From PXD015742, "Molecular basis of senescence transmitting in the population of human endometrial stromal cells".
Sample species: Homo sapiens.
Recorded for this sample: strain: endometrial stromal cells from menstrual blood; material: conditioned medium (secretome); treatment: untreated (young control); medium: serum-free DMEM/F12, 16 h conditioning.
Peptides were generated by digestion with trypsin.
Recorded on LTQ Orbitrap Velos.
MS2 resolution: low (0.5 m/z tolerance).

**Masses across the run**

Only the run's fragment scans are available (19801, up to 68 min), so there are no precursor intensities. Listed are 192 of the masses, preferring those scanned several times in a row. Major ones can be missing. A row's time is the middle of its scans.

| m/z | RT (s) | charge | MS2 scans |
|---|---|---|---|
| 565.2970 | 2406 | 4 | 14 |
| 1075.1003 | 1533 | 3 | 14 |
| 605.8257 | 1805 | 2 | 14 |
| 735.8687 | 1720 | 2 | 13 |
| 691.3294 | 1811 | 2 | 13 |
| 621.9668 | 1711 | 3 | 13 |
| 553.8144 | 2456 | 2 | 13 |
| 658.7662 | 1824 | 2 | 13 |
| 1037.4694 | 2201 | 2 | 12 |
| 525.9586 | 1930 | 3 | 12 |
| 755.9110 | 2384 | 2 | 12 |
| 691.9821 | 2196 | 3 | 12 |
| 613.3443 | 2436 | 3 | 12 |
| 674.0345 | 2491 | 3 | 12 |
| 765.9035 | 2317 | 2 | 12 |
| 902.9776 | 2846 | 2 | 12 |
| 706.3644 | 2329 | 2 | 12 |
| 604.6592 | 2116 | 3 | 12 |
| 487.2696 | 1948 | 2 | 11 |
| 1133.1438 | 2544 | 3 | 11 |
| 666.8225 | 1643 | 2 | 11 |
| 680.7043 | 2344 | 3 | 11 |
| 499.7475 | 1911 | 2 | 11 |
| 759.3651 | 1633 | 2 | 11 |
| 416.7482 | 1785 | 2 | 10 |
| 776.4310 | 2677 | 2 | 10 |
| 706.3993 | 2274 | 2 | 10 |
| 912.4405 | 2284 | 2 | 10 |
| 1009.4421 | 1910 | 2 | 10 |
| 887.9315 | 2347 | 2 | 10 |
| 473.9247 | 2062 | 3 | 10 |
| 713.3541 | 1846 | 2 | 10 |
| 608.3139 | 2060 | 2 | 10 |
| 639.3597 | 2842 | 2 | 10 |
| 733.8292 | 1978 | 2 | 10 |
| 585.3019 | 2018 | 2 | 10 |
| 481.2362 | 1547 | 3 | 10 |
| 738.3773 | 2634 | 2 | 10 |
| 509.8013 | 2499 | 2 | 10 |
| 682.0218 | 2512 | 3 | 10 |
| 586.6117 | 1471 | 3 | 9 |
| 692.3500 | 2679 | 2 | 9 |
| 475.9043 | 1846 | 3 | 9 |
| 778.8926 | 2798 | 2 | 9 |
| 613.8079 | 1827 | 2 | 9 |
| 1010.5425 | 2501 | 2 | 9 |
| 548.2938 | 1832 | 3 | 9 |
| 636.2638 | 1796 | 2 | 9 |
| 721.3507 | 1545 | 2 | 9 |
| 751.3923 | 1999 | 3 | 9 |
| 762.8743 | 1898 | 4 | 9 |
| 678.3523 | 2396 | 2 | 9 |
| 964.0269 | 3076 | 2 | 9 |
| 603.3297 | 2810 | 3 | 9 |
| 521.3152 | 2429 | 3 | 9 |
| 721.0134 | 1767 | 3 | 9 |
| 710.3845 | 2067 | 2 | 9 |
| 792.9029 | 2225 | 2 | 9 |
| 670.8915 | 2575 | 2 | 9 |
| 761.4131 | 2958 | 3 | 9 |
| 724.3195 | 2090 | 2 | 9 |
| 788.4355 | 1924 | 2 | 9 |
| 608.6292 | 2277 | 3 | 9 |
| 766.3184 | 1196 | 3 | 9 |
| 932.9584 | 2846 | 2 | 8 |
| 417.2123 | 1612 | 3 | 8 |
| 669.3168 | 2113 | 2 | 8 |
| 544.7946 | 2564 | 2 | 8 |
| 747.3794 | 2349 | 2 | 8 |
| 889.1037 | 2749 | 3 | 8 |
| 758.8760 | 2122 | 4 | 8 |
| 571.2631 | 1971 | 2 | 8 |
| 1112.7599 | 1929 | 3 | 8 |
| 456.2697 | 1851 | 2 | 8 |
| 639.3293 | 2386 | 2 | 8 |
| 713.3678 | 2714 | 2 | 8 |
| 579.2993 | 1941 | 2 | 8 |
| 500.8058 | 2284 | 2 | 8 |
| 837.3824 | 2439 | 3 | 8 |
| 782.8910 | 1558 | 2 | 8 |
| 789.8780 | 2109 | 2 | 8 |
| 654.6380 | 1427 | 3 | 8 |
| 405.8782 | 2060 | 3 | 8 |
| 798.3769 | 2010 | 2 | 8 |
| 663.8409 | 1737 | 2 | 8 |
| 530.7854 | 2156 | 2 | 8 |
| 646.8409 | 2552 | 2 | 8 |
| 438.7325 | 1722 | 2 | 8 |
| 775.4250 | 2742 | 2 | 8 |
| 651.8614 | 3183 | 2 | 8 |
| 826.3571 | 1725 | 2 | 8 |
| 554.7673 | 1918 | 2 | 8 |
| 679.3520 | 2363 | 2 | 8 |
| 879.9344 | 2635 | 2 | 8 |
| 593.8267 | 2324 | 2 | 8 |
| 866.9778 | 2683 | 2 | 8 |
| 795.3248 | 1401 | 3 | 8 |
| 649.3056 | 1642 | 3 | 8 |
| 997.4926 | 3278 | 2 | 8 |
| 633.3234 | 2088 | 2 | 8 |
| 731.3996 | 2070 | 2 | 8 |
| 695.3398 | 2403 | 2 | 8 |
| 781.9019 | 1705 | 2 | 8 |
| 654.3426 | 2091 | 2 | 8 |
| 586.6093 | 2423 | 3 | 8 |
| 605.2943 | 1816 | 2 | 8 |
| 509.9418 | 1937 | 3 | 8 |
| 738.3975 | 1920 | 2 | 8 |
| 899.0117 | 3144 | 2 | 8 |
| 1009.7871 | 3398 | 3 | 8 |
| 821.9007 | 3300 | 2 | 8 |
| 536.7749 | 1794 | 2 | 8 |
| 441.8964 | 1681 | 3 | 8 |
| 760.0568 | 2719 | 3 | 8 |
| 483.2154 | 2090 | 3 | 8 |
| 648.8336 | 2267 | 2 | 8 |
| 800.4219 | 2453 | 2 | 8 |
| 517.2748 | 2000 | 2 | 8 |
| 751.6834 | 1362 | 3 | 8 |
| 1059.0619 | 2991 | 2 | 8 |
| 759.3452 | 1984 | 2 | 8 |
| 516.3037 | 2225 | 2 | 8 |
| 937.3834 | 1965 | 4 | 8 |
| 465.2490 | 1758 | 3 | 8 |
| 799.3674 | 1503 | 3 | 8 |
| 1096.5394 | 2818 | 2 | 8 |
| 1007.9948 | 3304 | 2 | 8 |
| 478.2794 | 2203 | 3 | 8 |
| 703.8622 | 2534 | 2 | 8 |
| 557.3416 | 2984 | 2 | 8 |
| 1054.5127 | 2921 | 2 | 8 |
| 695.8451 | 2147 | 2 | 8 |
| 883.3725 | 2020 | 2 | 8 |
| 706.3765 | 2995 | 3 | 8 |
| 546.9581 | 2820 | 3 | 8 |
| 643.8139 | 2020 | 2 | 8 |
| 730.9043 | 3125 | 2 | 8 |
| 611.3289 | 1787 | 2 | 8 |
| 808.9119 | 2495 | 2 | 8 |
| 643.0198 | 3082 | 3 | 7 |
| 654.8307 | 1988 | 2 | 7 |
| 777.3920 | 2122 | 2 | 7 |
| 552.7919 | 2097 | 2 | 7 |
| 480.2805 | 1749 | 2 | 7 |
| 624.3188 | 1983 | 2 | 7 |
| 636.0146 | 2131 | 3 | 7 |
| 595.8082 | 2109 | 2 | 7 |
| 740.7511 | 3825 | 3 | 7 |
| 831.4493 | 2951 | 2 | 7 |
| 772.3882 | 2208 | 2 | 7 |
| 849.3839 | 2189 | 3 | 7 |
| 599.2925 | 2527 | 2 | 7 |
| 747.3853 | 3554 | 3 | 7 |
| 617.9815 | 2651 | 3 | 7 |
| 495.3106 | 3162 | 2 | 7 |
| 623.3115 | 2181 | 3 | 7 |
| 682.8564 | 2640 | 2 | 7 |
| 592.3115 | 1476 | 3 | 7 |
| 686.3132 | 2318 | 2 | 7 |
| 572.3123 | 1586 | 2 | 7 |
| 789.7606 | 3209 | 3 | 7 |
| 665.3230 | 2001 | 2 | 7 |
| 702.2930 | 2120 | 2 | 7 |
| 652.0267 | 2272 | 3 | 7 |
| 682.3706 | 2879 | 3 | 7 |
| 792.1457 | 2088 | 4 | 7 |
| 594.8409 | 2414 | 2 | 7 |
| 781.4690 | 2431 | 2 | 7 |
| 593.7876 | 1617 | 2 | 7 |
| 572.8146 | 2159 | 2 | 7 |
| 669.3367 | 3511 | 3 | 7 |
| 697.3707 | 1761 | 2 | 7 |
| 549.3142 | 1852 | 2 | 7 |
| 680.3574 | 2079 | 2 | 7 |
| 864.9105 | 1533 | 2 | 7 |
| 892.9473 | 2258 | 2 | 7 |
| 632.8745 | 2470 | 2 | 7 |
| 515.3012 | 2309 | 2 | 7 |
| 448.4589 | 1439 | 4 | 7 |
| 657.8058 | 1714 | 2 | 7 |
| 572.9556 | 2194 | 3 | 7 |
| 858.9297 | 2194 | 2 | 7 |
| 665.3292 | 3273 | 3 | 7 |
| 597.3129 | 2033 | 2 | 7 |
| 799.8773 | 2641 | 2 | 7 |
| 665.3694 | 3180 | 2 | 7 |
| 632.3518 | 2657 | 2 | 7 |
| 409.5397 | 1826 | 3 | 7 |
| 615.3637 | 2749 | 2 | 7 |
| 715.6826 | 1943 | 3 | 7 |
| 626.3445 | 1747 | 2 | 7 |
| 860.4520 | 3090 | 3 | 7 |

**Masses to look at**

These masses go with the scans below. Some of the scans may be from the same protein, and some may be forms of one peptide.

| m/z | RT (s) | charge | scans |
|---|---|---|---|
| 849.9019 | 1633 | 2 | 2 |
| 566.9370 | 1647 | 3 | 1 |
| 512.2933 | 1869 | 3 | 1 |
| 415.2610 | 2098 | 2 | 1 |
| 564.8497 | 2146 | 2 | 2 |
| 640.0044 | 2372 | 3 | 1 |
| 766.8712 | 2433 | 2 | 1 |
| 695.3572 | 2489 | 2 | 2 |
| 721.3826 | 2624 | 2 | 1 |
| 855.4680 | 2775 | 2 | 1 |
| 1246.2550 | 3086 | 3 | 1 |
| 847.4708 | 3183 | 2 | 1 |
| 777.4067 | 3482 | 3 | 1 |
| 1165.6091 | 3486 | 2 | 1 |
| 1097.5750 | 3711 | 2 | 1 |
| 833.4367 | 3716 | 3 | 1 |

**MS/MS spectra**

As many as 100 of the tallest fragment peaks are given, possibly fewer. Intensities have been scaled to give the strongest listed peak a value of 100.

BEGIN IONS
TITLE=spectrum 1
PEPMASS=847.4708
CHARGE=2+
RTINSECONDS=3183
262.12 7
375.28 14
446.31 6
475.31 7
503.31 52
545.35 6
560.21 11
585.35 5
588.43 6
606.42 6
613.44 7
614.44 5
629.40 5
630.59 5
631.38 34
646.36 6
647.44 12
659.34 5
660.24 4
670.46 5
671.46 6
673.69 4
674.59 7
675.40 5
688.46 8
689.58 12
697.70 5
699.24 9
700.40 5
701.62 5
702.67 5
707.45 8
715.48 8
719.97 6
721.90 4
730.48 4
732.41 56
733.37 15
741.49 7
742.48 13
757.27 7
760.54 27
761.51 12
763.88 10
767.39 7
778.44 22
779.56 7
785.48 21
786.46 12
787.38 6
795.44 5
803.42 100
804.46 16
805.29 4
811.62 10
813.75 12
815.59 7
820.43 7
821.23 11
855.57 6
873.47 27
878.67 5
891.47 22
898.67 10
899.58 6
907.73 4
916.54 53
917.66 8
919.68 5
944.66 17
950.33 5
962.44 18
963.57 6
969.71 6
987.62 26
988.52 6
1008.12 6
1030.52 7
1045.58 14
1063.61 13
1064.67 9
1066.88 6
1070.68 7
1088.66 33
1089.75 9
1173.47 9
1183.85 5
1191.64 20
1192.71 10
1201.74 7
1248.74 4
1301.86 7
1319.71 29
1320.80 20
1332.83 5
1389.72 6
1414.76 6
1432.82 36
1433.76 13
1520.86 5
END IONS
Top candidate: FLTMLTAIATQGAISR
Match probability: 0.99
Other candidates: -
From: Neuropilin-2 (NRP2, O60462)
Interpreted peaks: y8 at 803.42, y7 at 732.41, y9 at 916.54, y5 at 503.31, b14 at 1432.82, y6 at 631.38, y11 at 1088.66, b13 at 1319.71, b8-H2O at 873.47, y10 at 987.62, b7 at 778.44, b8 at 891.47, y8-H2O at 785.48, b13 13C at 1320.80, b11 at 1191.64, b9 at 962.44, y8 13C at 804.46, y7 13C at 733.37, y3 at 375.28, b10-H2O at 1045.58, b10 at 1063.61, y14 at 1433.76, b11 13C at 1192.71, y11 13C at 1089.75, b10 13C at 1064.67, b6 at 707.45, y7-NH3 at 715.48, y9 13C at 917.66, b7 13C at 779.56, b4-H2O at 475.31, y6-H2O at 613.44, y2 at 262.12, y12 at 1201.74, y11-H2O at 1070.68, y4 at 446.31, y10 13C at 988.52, b5-H2O at 588.43, b14-H2O at 1414.76, b5 at 606.42, b9 13C at 963.57, y13 at 1332.83, b12 at 1248.74

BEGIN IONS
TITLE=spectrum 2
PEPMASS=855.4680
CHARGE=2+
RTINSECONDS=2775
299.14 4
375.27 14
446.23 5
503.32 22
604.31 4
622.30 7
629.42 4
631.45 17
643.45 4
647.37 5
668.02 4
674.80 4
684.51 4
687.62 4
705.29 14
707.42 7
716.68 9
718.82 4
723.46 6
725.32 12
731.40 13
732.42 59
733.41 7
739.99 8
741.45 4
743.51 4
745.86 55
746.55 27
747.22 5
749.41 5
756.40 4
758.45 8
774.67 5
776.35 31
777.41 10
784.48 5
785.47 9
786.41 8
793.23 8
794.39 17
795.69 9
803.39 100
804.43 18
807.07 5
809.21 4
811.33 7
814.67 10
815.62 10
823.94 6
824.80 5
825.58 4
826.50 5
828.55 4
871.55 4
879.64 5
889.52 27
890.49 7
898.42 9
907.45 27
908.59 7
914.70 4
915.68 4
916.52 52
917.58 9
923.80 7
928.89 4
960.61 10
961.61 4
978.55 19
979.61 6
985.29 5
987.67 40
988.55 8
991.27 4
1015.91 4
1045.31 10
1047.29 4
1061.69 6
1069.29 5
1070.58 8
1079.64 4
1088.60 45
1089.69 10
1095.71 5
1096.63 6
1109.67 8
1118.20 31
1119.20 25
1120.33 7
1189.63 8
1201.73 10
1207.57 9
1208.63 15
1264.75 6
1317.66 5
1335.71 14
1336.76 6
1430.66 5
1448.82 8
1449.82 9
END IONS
Against scan 1, the neutral mass is about 15.99 Da heavier. The peaks in common include that scan's y5, y6, y7, y8, y9, y10, y11 and y12. Moved by the same mass: that scan's b5 to 622.30, b6 to 723.46, b7 to 794.39, b8 to 907.45, b9 to 978.55.
Top candidate: FLTM[Oxidation]LTAIATQGAISR
Match probability: 0.99
Other candidates: -
From: Neuropilin-2 (NRP2, O60462)
Interpreted peaks: y8 at 803.39, y7 at 732.42, y9 at 916.52, y11 at 1088.60, y10 at 987.67, b7-H2O at 776.35, b8 at 907.45, b8-H2O at 889.52, y5 at 503.32, b9 at 978.55, y8 13C at 804.43, b7 at 794.39, y6 at 631.45, b13 at 1335.71, b6-H2O at 705.29, y3 at 375.27, y14++ at 725.32, y12 at 1201.73, b7-H2O 13C at 777.41, b9-H2O at 960.61, y11 13C at 1089.69, y8-H2O at 785.47, y14 at 1449.82, y9 13C at 917.58, b11 at 1207.57, y11-H2O at 1070.58, y10 13C at 988.55, b11-H2O at 1189.63, b14 at 1448.82, b5 at 622.30, y7 13C at 733.41, b8 13C at 908.59, b8-H2O 13C at 890.49, b13 13C at 1336.76, b6 at 723.46, b9 13C at 979.61, b12 at 1264.75, y4 at 446.23, b13-H2O at 1317.66, b5-H2O at 604.31, b9-H2O 13C at 961.61, b10 at 1079.64

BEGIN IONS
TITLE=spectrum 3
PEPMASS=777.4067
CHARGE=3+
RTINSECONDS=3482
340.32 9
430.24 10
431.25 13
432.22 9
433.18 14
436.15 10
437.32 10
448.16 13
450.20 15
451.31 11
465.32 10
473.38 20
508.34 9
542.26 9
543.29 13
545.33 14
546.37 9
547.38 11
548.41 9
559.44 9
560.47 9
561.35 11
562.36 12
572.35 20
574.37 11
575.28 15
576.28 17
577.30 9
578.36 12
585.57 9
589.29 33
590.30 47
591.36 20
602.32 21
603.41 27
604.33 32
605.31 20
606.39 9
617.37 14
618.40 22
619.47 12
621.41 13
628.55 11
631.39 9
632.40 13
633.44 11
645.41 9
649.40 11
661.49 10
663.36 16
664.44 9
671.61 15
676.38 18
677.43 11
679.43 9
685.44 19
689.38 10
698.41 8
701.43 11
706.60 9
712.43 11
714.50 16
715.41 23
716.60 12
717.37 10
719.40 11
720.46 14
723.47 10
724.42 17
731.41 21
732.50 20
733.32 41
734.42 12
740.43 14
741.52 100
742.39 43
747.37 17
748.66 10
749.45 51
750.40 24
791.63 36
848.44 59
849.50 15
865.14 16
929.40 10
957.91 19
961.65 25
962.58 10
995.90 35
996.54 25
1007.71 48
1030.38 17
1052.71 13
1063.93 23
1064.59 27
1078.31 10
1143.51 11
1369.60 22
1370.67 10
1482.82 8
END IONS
Top candidate: IILPSYDM[Oxidation]EYQIVFEGVIGK
Match probability: 0.99
Other candidates: -
From: Neuropilin-2 (NRP2, O60462)
Interpreted peaks: b12++ at 741.52, y8 at 848.44, y7 at 749.45, b17++ at 1007.71, b13++ at 791.63, y17++ at 995.90, y9 at 961.65, y7 13C at 750.40, b11 at 1369.60, y6 at 602.32, y7-H2O at 731.41, y5 at 473.38, b11++ at 685.44, b16++ at 957.91, b14++ at 865.14, y8 13C at 849.50, y10++ at 545.33, y18++ at 1052.71, b10++ at 621.41, b11 13C at 1370.67, y9 13C at 962.58, b15++ at 929.40, b3 at 340.32, b12 at 1482.82

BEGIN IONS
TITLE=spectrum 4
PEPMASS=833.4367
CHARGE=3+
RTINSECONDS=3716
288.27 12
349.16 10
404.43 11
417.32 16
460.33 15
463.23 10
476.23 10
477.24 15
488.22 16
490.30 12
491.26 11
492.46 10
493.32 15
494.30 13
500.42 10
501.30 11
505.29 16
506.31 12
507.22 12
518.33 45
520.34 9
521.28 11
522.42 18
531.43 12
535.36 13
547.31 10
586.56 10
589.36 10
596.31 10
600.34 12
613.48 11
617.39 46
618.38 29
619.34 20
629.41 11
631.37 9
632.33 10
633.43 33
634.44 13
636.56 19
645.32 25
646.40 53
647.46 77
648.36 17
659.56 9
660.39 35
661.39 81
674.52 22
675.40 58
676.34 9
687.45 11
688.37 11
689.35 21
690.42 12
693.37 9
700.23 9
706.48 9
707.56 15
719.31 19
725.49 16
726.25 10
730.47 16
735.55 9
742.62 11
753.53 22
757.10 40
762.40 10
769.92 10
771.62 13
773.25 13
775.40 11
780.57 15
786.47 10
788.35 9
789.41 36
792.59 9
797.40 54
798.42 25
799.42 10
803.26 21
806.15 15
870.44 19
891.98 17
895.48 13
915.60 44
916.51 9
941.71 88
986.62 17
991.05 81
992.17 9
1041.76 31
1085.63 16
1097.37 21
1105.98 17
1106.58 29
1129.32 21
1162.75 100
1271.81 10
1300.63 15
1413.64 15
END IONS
Top candidate: AAVPAWEAVEM[Oxidation]EIVAGQLVTEIR
Match probability: 0.90
Other candidates: -
From: Epididymis-specific alpha-mannosidase (MAN2B2, Q9Y2E5)
Interpreted peaks: b22++ at 1162.75, b18++ at 941.71, b19++ at 991.05, y5 at 617.39, y4 at 518.33, y8 at 915.60, b14++ at 757.10, b20++ at 1041.76, y20++ at 1129.32, y9 at 986.62, b7 at 725.49, y6 at 730.47, y3 at 417.32, y10 at 1085.63, b13 at 1413.64, b12 at 1300.63, b13++ at 707.56, b9 at 895.48, y2 at 288.27, y5-NH3 or y11++ at 600.34, y4-NH3 at 501.30, b6 at 596.31, b11++ at 586.56, y8 13C at 916.51, b15++ at 792.59

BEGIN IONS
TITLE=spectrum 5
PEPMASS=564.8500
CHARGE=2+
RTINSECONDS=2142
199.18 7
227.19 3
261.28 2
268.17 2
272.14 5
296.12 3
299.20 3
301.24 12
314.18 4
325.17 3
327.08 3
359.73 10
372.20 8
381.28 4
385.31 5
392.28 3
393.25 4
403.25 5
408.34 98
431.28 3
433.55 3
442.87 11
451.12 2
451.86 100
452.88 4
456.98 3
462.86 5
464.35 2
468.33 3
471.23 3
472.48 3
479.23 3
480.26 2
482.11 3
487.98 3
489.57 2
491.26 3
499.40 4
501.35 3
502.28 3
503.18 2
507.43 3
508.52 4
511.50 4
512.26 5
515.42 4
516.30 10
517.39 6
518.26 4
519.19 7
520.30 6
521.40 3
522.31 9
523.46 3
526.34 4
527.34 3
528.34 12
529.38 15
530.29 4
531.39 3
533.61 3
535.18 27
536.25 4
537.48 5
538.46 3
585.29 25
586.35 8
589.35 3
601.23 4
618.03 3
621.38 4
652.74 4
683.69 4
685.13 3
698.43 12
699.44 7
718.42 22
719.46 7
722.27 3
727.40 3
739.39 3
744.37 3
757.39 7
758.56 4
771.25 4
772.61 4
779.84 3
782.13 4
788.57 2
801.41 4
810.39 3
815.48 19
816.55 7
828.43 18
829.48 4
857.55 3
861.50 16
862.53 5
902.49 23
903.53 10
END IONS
Top candidate: LISPPVHLPR
Match probability: 0.99
Other candidates: -
From: Neuropilin-2 (NRP2, O60462)
Interpreted peaks: y8++ at 451.86, y7++ at 408.34, y8 at 902.49, y6 at 718.42, y7 at 815.48, y8-H2O++ at 442.87, y8 13C at 903.53, y6++ at 359.73, y4 at 522.31, y7 13C at 816.55, y6 13C at 719.46, a2 at 199.18, y3 at 385.31, y2 at 272.14, y5 at 621.38, b4-H2O at 393.25, b3 at 314.18, y4 13C at 523.46, b2 at 227.19, b8 at 857.55, b7 at 744.37, b6-H2O at 589.35, b3-H2O at 296.12

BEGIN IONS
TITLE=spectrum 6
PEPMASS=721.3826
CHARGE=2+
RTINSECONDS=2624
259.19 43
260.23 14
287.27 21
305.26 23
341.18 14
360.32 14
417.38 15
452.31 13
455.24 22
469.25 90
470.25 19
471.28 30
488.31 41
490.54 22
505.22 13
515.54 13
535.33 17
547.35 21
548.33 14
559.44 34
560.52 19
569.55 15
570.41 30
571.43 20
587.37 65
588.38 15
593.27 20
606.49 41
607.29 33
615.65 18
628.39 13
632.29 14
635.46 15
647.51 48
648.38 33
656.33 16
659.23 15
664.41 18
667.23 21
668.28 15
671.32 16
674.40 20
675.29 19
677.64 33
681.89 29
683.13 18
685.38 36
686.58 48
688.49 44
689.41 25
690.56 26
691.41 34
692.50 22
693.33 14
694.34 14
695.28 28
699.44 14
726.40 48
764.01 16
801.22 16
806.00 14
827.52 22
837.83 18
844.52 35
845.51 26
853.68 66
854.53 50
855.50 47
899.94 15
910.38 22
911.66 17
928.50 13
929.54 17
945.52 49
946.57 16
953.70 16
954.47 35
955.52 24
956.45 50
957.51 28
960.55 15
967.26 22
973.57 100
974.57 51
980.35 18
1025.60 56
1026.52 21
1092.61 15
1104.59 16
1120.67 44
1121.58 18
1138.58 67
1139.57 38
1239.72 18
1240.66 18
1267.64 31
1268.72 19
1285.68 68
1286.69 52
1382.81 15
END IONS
Top candidate: RFIAVEQEFFR
Match probability: 0.99
Other candidates: -
From: Epididymis-specific alpha-mannosidase (MAN2B2, Q9Y2E5)
Interpreted peaks: b8 at 973.57, y3 at 469.25, y10 at 1285.68, y9 at 1138.58, b5 at 587.37, y8 at 1025.60, y10 13C at 1286.69, b8 13C at 974.57, y5 at 726.40, b9 at 1120.67, b4 at 488.31, y9 13C at 1139.57, b7 at 844.52, y7 at 954.47, b10 at 1267.64, b4-NH3 at 471.28, b5-NH3 at 570.41, b7-NH3 at 827.52, b2-NH3 at 287.27, y8 13C at 1026.52, b10 13C at 1268.72, a10 at 1239.72, b5 13C at 588.38, b3 at 417.38, b6-NH3 at 699.44, y3-NH3 at 452.31

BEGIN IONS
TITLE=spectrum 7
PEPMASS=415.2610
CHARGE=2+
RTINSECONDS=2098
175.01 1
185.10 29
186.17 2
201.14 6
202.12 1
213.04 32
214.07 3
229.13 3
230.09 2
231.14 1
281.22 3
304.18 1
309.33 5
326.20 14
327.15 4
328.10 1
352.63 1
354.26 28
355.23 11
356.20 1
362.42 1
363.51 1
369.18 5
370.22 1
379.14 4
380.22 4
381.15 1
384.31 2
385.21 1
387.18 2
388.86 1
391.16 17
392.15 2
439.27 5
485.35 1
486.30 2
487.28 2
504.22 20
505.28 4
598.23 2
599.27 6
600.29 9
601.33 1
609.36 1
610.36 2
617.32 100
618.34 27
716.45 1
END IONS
Top candidate: LVLLSER
Match probability: 0.99
Other candidates: -
From: Epididymis-specific alpha-mannosidase (MAN2B2, Q9Y2E5)
Interpreted peaks: y5 at 617.32, b2 at 213.04, a2 at 185.10, y5 13C at 618.34, y4 at 504.22, y3 at 391.16, b3 at 326.20, y5-NH3 at 600.29, y5-H2O at 599.27, y5++ at 309.33, b4 at 439.27, y4 13C at 505.28, y4-H2O at 486.30, y3 13C at 392.15, y5-NH3 13C at 601.33

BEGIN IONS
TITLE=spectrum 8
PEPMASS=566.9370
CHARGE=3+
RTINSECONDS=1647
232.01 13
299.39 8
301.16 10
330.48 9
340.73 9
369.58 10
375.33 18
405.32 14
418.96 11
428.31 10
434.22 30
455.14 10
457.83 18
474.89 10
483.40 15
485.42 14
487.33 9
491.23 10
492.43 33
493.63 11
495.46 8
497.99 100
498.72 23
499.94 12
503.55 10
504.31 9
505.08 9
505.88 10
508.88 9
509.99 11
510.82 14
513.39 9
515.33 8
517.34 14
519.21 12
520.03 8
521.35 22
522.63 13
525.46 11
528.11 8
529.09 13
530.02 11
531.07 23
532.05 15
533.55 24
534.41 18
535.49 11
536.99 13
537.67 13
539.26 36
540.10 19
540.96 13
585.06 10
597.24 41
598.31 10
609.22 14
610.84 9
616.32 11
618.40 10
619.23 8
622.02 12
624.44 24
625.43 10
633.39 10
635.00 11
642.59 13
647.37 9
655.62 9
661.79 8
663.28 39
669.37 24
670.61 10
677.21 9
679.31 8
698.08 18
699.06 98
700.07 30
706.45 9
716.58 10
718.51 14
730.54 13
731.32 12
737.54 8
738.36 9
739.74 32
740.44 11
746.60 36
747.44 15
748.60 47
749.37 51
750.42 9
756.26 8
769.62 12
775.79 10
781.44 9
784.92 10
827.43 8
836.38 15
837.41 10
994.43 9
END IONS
Top candidate: IANEQISASSTYSDGR
Match probability: 0.99
Other candidates: -
From: Neuropilin-2 (NRP2, O60462)
Interpreted peaks: y5 at 597.24, b5-NH3 at 539.26, b10-H2O++ at 492.43, y4 at 434.22, b6 at 669.37, b9++ at 457.83, y2 at 232.01, b12++ at 633.39, b4 at 428.31, y5 13C at 598.31, b8 at 827.43, b7 at 756.26

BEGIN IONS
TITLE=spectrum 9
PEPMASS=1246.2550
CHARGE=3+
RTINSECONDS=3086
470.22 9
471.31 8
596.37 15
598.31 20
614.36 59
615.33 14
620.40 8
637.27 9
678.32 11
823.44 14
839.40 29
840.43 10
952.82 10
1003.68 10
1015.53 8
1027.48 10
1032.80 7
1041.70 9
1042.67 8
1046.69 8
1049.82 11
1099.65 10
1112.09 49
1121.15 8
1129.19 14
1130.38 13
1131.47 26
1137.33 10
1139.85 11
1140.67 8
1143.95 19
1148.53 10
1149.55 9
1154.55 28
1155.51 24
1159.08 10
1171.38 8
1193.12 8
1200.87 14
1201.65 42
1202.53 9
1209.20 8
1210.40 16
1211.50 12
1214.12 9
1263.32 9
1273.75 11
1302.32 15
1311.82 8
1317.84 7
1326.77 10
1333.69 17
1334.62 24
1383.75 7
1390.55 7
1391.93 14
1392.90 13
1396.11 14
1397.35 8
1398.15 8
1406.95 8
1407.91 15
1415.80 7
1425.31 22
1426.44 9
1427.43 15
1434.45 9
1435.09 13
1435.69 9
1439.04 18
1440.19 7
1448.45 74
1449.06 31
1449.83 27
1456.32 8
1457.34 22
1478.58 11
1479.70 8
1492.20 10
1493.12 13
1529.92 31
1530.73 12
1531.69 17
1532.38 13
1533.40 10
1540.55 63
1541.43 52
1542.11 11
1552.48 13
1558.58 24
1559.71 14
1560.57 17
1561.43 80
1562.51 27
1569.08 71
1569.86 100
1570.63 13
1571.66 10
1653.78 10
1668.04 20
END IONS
Top candidate: NAGVEGSLIVEKIM[Oxidation]QSSSEVGYDAM[Oxidation]AGDFVNMVEK
Match probability: 0.65
Other candidates: NAGVEGSLIVEKIMQSSSEVGYDAM[Oxidation]AGDFVNM[Oxidation]VEK (confidence 0.20)
These differ only in where the modification sits.
From: 60 kDa heat shock protein, mitochondrial (HSPD1, P10809)
Interpreted peaks under the best match: y28++ at 1561.43, y26++ at 1448.45, y24++ at 1334.62, b7-NH3 at 598.31, b9-H2O at 823.44, y22++ at 1214.12, y5 at 620.40, y19++ at 1032.80

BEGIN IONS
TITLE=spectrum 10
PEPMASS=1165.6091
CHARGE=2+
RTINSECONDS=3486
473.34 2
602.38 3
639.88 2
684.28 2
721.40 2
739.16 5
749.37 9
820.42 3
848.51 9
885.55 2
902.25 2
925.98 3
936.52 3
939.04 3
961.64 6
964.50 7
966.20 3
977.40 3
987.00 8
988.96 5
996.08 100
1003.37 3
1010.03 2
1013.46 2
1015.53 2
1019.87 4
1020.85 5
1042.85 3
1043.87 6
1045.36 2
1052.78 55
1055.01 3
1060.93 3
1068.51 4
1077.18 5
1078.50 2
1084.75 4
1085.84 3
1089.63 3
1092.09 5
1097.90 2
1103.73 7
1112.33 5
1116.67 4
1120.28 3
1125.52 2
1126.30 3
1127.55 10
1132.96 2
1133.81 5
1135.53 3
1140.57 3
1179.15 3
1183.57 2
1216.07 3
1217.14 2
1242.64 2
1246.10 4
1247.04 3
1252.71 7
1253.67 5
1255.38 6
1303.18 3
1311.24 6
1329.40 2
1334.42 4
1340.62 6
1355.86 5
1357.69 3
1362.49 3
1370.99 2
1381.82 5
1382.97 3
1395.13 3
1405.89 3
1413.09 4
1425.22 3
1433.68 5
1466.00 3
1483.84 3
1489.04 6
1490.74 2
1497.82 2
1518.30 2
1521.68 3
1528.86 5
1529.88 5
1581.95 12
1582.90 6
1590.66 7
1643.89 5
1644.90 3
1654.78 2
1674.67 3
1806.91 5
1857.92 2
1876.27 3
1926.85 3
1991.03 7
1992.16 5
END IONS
The same neutral mass as scan 3, in a different charge state and at about the same time. Shared peaks include that scan's y5, y6, y7, y8, y9, y17++ and y18++.
Top candidate: IILPSYDM[Oxidation]EYQIVFEGVIGK
Match probability: 0.99
Other candidates: -
From: Neuropilin-2 (NRP2, O60462)
Interpreted peaks: y17++ at 996.08, y18++ at 1052.78, b13 at 1581.95, y8 at 848.51, y7 at 749.37, y17 at 1991.03, y11 at 1252.71, y9 at 961.64, b13 13C at 1582.90, y14 at 1643.89, y13 13C at 1529.88, y15 at 1806.91, y17 13C at 1992.16, y12 at 1381.82, y11 13C at 1253.67, y13 at 1528.86, y6 at 602.38, y14 13C at 1644.90, y10 at 1089.63, y12 13C at 1382.97, b15 at 1857.92, y5 at 473.34, b9 at 1078.50

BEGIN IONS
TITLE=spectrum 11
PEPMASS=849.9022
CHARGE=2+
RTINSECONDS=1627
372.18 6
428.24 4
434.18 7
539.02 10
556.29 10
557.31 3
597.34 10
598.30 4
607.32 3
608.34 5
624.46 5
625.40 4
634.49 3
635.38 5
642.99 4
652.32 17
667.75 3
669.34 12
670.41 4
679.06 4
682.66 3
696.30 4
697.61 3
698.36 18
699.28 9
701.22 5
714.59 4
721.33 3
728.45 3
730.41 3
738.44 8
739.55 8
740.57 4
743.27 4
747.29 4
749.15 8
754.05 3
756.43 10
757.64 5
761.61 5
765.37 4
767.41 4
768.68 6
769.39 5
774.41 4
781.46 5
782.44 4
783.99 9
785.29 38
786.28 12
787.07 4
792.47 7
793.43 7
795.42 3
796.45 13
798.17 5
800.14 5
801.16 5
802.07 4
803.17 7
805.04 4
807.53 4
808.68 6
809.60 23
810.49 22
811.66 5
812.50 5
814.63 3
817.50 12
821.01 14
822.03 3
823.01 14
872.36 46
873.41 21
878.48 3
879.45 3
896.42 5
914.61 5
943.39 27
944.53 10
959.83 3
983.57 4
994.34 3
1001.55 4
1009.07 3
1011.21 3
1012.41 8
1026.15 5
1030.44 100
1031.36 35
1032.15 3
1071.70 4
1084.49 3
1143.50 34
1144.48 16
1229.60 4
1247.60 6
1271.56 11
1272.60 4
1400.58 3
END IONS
Same neutral mass as scan 8, in a different charge state and at about the same time. The peaks in common include that scan's b4, b6, b7, y4 and y5.
Top candidate: IANEQISASSTYSDGR
Match probability: 0.99
Other candidates: -
From: Neuropilin-2 (NRP2, O60462)
Interpreted peaks: y10 at 1030.44, y8 at 872.36, y7 at 785.29, y10 13C at 1031.36, y11 at 1143.50, y9 at 943.39, y8 13C at 873.41, y6 at 698.36, b6-NH3 at 652.32, y11 13C at 1144.48, y7 13C at 786.28, b6 at 669.34, y12 at 1271.56, b5 at 556.29, y5 at 597.34, y9 13C at 944.53, b7 at 756.43, y6 13C at 699.28, b7-H2O at 738.44, y10-H2O at 1012.41, y4 at 434.18, b12-H2O at 1247.60, b9-H2O at 896.42, y7-H2O at 767.41, y12 13C at 1272.60, b10 at 1001.55, b4 at 428.24, y5 13C at 598.30, b6 13C at 670.41, y13 at 1400.58, b11-H2O at 1084.49, b5 13C at 557.31, a7 at 728.45

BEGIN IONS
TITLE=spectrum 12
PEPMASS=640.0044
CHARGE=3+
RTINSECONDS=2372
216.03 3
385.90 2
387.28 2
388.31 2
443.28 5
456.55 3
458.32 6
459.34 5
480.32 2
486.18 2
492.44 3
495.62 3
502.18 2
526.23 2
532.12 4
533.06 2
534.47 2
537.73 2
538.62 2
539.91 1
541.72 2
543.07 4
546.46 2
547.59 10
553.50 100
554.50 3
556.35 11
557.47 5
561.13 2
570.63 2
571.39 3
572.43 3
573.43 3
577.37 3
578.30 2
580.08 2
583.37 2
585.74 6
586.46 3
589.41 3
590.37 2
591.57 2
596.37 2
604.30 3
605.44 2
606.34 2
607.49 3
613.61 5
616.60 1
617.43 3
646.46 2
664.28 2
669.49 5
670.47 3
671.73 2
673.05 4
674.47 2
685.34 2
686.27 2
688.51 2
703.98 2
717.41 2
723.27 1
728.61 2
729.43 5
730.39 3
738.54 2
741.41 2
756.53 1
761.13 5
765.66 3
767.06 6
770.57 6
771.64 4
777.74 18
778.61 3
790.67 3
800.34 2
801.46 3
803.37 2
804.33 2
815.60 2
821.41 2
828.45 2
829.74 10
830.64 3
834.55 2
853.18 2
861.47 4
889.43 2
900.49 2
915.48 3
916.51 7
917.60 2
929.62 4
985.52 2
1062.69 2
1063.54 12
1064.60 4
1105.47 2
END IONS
Top candidate: YPHNLDC[Carbamidomethyl]TFTILAKPK
Match probability: 0.99
Other candidates: -
From: Neuropilin-2 (NRP2, O60462)
Interpreted peaks: y14+++ at 553.50, y5 at 556.35, y14-H2O+++ at 547.59, y14++ at 829.74, y7 at 770.57, y13++ at 761.13, y4 at 443.28, y5 13C at 557.47, y6 at 669.49, y7 13C at 771.64, b12++ at 738.54

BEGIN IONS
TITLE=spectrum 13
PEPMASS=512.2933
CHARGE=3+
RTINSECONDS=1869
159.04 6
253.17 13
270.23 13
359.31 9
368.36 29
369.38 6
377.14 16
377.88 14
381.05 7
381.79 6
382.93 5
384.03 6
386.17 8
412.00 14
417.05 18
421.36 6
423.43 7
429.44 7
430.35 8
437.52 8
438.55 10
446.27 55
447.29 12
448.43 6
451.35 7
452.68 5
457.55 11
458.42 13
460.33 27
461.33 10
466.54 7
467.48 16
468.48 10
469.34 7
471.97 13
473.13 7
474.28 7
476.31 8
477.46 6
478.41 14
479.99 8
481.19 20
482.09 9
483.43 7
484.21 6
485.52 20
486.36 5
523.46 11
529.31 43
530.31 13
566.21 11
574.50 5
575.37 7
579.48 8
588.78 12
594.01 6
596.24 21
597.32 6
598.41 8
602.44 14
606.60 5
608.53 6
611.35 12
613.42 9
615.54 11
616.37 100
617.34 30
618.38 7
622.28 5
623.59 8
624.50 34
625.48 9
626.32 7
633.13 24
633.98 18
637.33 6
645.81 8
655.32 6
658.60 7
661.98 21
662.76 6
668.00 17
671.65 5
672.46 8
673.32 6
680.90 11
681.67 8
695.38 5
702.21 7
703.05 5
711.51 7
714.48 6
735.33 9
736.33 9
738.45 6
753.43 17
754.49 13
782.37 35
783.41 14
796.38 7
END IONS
Top candidate: IRPQTWHSGIALR
Match probability: 0.99
Other candidates: -
From: Neuropilin-2 (NRP2, O60462)
Interpreted peaks: y6 at 616.37, y5 at 529.31, b6 at 782.37, b11++ at 624.50, y6 13C at 617.34, b7++ at 460.33, b5 at 596.24, y7 at 753.43, y7++ at 377.14, b6 13C at 783.41, y5 13C at 530.31, b2-NH3 at 253.17, b2 or y2-H2O at 270.23, b10++ at 588.78, b12++ at 680.90, y3 at 359.31, y12++ at 711.51, Imm-W at 159.04, b5 13C at 597.32

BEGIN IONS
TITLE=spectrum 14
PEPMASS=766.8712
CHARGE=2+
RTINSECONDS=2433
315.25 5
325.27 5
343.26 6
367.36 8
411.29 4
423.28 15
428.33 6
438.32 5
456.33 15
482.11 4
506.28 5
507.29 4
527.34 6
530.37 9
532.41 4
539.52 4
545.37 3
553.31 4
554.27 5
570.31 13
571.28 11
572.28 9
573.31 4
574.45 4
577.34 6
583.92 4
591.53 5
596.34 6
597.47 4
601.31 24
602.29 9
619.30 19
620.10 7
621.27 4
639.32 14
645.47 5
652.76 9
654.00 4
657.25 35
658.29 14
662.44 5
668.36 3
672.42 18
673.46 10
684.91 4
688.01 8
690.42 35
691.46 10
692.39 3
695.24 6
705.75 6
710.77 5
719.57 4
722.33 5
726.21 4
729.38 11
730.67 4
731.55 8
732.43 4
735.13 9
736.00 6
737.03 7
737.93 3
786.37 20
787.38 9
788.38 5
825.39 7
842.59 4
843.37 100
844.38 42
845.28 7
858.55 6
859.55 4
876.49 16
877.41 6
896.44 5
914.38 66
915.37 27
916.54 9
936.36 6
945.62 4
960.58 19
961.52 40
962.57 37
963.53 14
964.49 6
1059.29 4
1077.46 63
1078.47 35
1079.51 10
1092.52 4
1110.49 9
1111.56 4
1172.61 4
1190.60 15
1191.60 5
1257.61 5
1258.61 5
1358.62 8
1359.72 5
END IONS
Top candidate: ASALLYAGESM[Oxidation]FTR
Match probability: 0.99
Other candidates: -
From: Epididymis-specific alpha-mannosidase (MAN2B2, Q9Y2E5)
Interpreted peaks: y7 at 843.37, y8 at 914.38, y9 at 1077.46, y7 13C at 844.38, y9 13C at 1078.47, b7 at 690.42, y5 at 657.25, y8 13C at 915.37, b6-H2O at 601.31, y6 at 786.37, b6 at 619.30, b7-H2O at 672.42, b9 at 876.49, b5 at 456.33, y10 at 1190.60, y3 at 423.28, b10 at 963.53, y5-H2O at 639.32, y5 13C at 658.29, y4 at 570.31, b8-H2O at 729.38, b7 13C at 691.46, b7-H2O 13C at 673.46, y6 13C at 787.38, b11 at 1110.49, y9-H2O++ at 530.37, b6-H2O 13C at 602.29, y13++ at 731.55, b13 at 1358.62, y7-H2O at 825.39, b6 13C at 620.10, b4 at 343.26, b9 13C at 877.41, b10 13C at 964.49, a5 at 428.33, b9-H2O at 858.55, y8-H2O at 896.44, a7 at 662.44, b4-H2O at 325.27, b13 13C at 1359.72, b5-H2O at 438.32, y10 13C at 1191.60, b12 at 1257.61, a4 at 315.25, b11-H2O at 1092.52, y4-NH3 at 553.31, b11 13C at 1111.56, b9-H2O 13C at 859.55, y10-H2O at 1172.61

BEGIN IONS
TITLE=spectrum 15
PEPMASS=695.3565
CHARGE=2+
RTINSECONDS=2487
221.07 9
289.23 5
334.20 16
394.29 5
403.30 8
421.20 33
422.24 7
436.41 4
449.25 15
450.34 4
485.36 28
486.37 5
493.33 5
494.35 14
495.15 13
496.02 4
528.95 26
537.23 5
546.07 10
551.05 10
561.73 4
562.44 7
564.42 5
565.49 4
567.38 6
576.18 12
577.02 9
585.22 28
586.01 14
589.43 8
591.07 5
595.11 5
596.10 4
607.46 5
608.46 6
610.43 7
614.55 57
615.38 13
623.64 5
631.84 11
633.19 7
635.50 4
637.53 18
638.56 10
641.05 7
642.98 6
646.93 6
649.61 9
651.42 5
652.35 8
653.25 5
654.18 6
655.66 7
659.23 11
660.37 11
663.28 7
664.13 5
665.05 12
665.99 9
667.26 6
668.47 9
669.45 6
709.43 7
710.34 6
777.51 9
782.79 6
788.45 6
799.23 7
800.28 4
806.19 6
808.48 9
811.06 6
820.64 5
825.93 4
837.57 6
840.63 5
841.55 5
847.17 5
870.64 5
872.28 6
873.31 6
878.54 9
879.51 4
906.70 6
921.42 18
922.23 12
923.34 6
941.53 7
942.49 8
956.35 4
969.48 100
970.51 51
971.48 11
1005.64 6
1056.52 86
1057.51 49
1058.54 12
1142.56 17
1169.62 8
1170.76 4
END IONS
Top candidate: GYISPYFINTSK
Match probability: 0.99
Other candidates: -
From: 60 kDa heat shock protein, mitochondrial (HSPD1, P10809)
Interpreted peaks: y8 at 969.48, y9 at 1056.52, y8 13C at 970.51, y9 13C at 1057.51, b4 at 421.20, y8++ at 485.36, y10++ at 585.22, y9++ at 528.95, b3 at 334.20, y4 at 449.25, b2 at 221.07, b4-H2O at 403.30, y10 at 1169.62, y5 at 562.44, y6 at 709.43, b8 at 941.53, b6-H2O at 663.28, b4 13C at 422.24, y4 13C at 450.34, y10 13C at 1170.76

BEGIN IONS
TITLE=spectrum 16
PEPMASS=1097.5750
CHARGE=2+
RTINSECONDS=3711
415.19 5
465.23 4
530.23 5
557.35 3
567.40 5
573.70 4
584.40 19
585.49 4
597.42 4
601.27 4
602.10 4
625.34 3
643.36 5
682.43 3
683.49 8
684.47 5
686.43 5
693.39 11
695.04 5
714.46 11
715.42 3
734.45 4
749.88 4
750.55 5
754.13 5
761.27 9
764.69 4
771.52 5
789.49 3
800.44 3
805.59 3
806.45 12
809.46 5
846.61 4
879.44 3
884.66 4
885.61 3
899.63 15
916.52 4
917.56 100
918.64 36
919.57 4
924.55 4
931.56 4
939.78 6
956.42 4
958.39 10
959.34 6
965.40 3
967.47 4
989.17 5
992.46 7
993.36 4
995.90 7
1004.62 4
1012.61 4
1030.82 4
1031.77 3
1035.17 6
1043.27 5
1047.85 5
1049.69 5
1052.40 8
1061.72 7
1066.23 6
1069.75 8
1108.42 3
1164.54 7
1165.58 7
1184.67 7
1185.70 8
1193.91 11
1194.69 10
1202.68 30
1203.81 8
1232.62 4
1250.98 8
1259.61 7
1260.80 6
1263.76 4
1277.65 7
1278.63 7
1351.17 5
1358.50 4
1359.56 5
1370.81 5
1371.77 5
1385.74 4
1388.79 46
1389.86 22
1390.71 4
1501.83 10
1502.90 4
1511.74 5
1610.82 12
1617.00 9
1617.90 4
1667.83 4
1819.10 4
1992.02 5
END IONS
Top candidate: YDWLDIWDGIPHVGPLIGK
Match probability: 0.99
Other candidates: -
From: Neuropilin-2 (NRP2, O60462)
Interpreted peaks: y9 at 917.56, y13 at 1388.79, y9 13C at 918.64, y12 at 1202.68, y13 13C at 1389.86, y6 at 584.40, y9-H2O at 899.63, b13 at 1610.82, b6 at 806.45, b5 at 693.39, y17++ at 958.39, y14 at 1501.83, y15 at 1617.00, y7 at 683.49, y12-NH3 at 1185.70, y12 13C at 1203.81, b9 at 1164.54, b10-H2O at 1259.61, b7 at 992.46, y12-H2O at 1184.67, b10 at 1277.65, b10-H2O 13C at 1260.80, y13++ at 695.04, b12 at 1511.74, y13-H2O at 1370.81, y6-NH3 at 567.40, y7 13C at 684.47, b3 at 465.23, b7 13C at 993.36, y15 13C at 1617.90, b14 at 1667.83, y10 at 1030.82, y14 13C at 1502.90, y6 13C at 585.49

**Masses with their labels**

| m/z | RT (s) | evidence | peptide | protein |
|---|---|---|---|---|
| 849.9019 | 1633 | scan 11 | IANEQISASSTYSDGR | NRP2 |
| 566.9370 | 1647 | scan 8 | IANEQISASSTYSDGR | NRP2 |
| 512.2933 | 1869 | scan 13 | IRPQTWHSGIALR | NRP2 |
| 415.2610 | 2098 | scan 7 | LVLLSER | MAN2B2 |
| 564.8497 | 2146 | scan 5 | LISPPVHLPR | NRP2 |
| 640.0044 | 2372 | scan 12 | YPHNLDC[Carbamidomethyl]TFTILAKPK | NRP2 |
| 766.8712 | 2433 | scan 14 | ASALLYAGESM[Oxidation]FTR | MAN2B2 |
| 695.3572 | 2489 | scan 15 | GYISPYFINTSK | HSPD1 |
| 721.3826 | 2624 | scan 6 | RFIAVEQEFFR | MAN2B2 |
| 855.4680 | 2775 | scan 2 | FLTM[Oxidation]LTAIATQGAISR | NRP2 |
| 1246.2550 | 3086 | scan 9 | NAGVEGSLIVEKIM[Oxidation]QSSSEVGYDAM[Oxidation]AGDFVNMVEK (site uncertain) | HSPD1 |
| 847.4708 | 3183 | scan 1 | FLTMLTAIATQGAISR | NRP2 |
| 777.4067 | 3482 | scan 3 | IILPSYDM[Oxidation]EYQIVFEGVIGK | NRP2 |
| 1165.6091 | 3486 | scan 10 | IILPSYDM[Oxidation]EYQIVFEGVIGK | NRP2 |
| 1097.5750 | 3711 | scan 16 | YDWLDIWDGIPHVGPLIGK | NRP2 |
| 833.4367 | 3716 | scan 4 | AAVPAWEAVEM[Oxidation]EIVAGQLVTEIR | MAN2B2 |

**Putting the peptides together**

- Scans 1, 2, 3, 5, 8, 10, 11, 12, 13 and 16: 7 peptides of Neuropilin-2 (NRP2, O60462). These scans cover residues 169-184, 210-228, 288-303, 335-350, 409-421, 702-711 and 759-778 of its 931 residues.
- Scans 4, 6, 7 and 14: 4 peptides of Epididymis-specific alpha-mannosidase (MAN2B2, Q9Y2E5). These scans cover residues 71-81, 375-388, 642-664 and 771-777 of its 1009 residues.
- Scans 9 and 15: 2 peptides of 60 kDa heat shock protein, mitochondrial (HSPD1, P10809). These scans cover residues 222-233 and 482-516 of its 573 residues.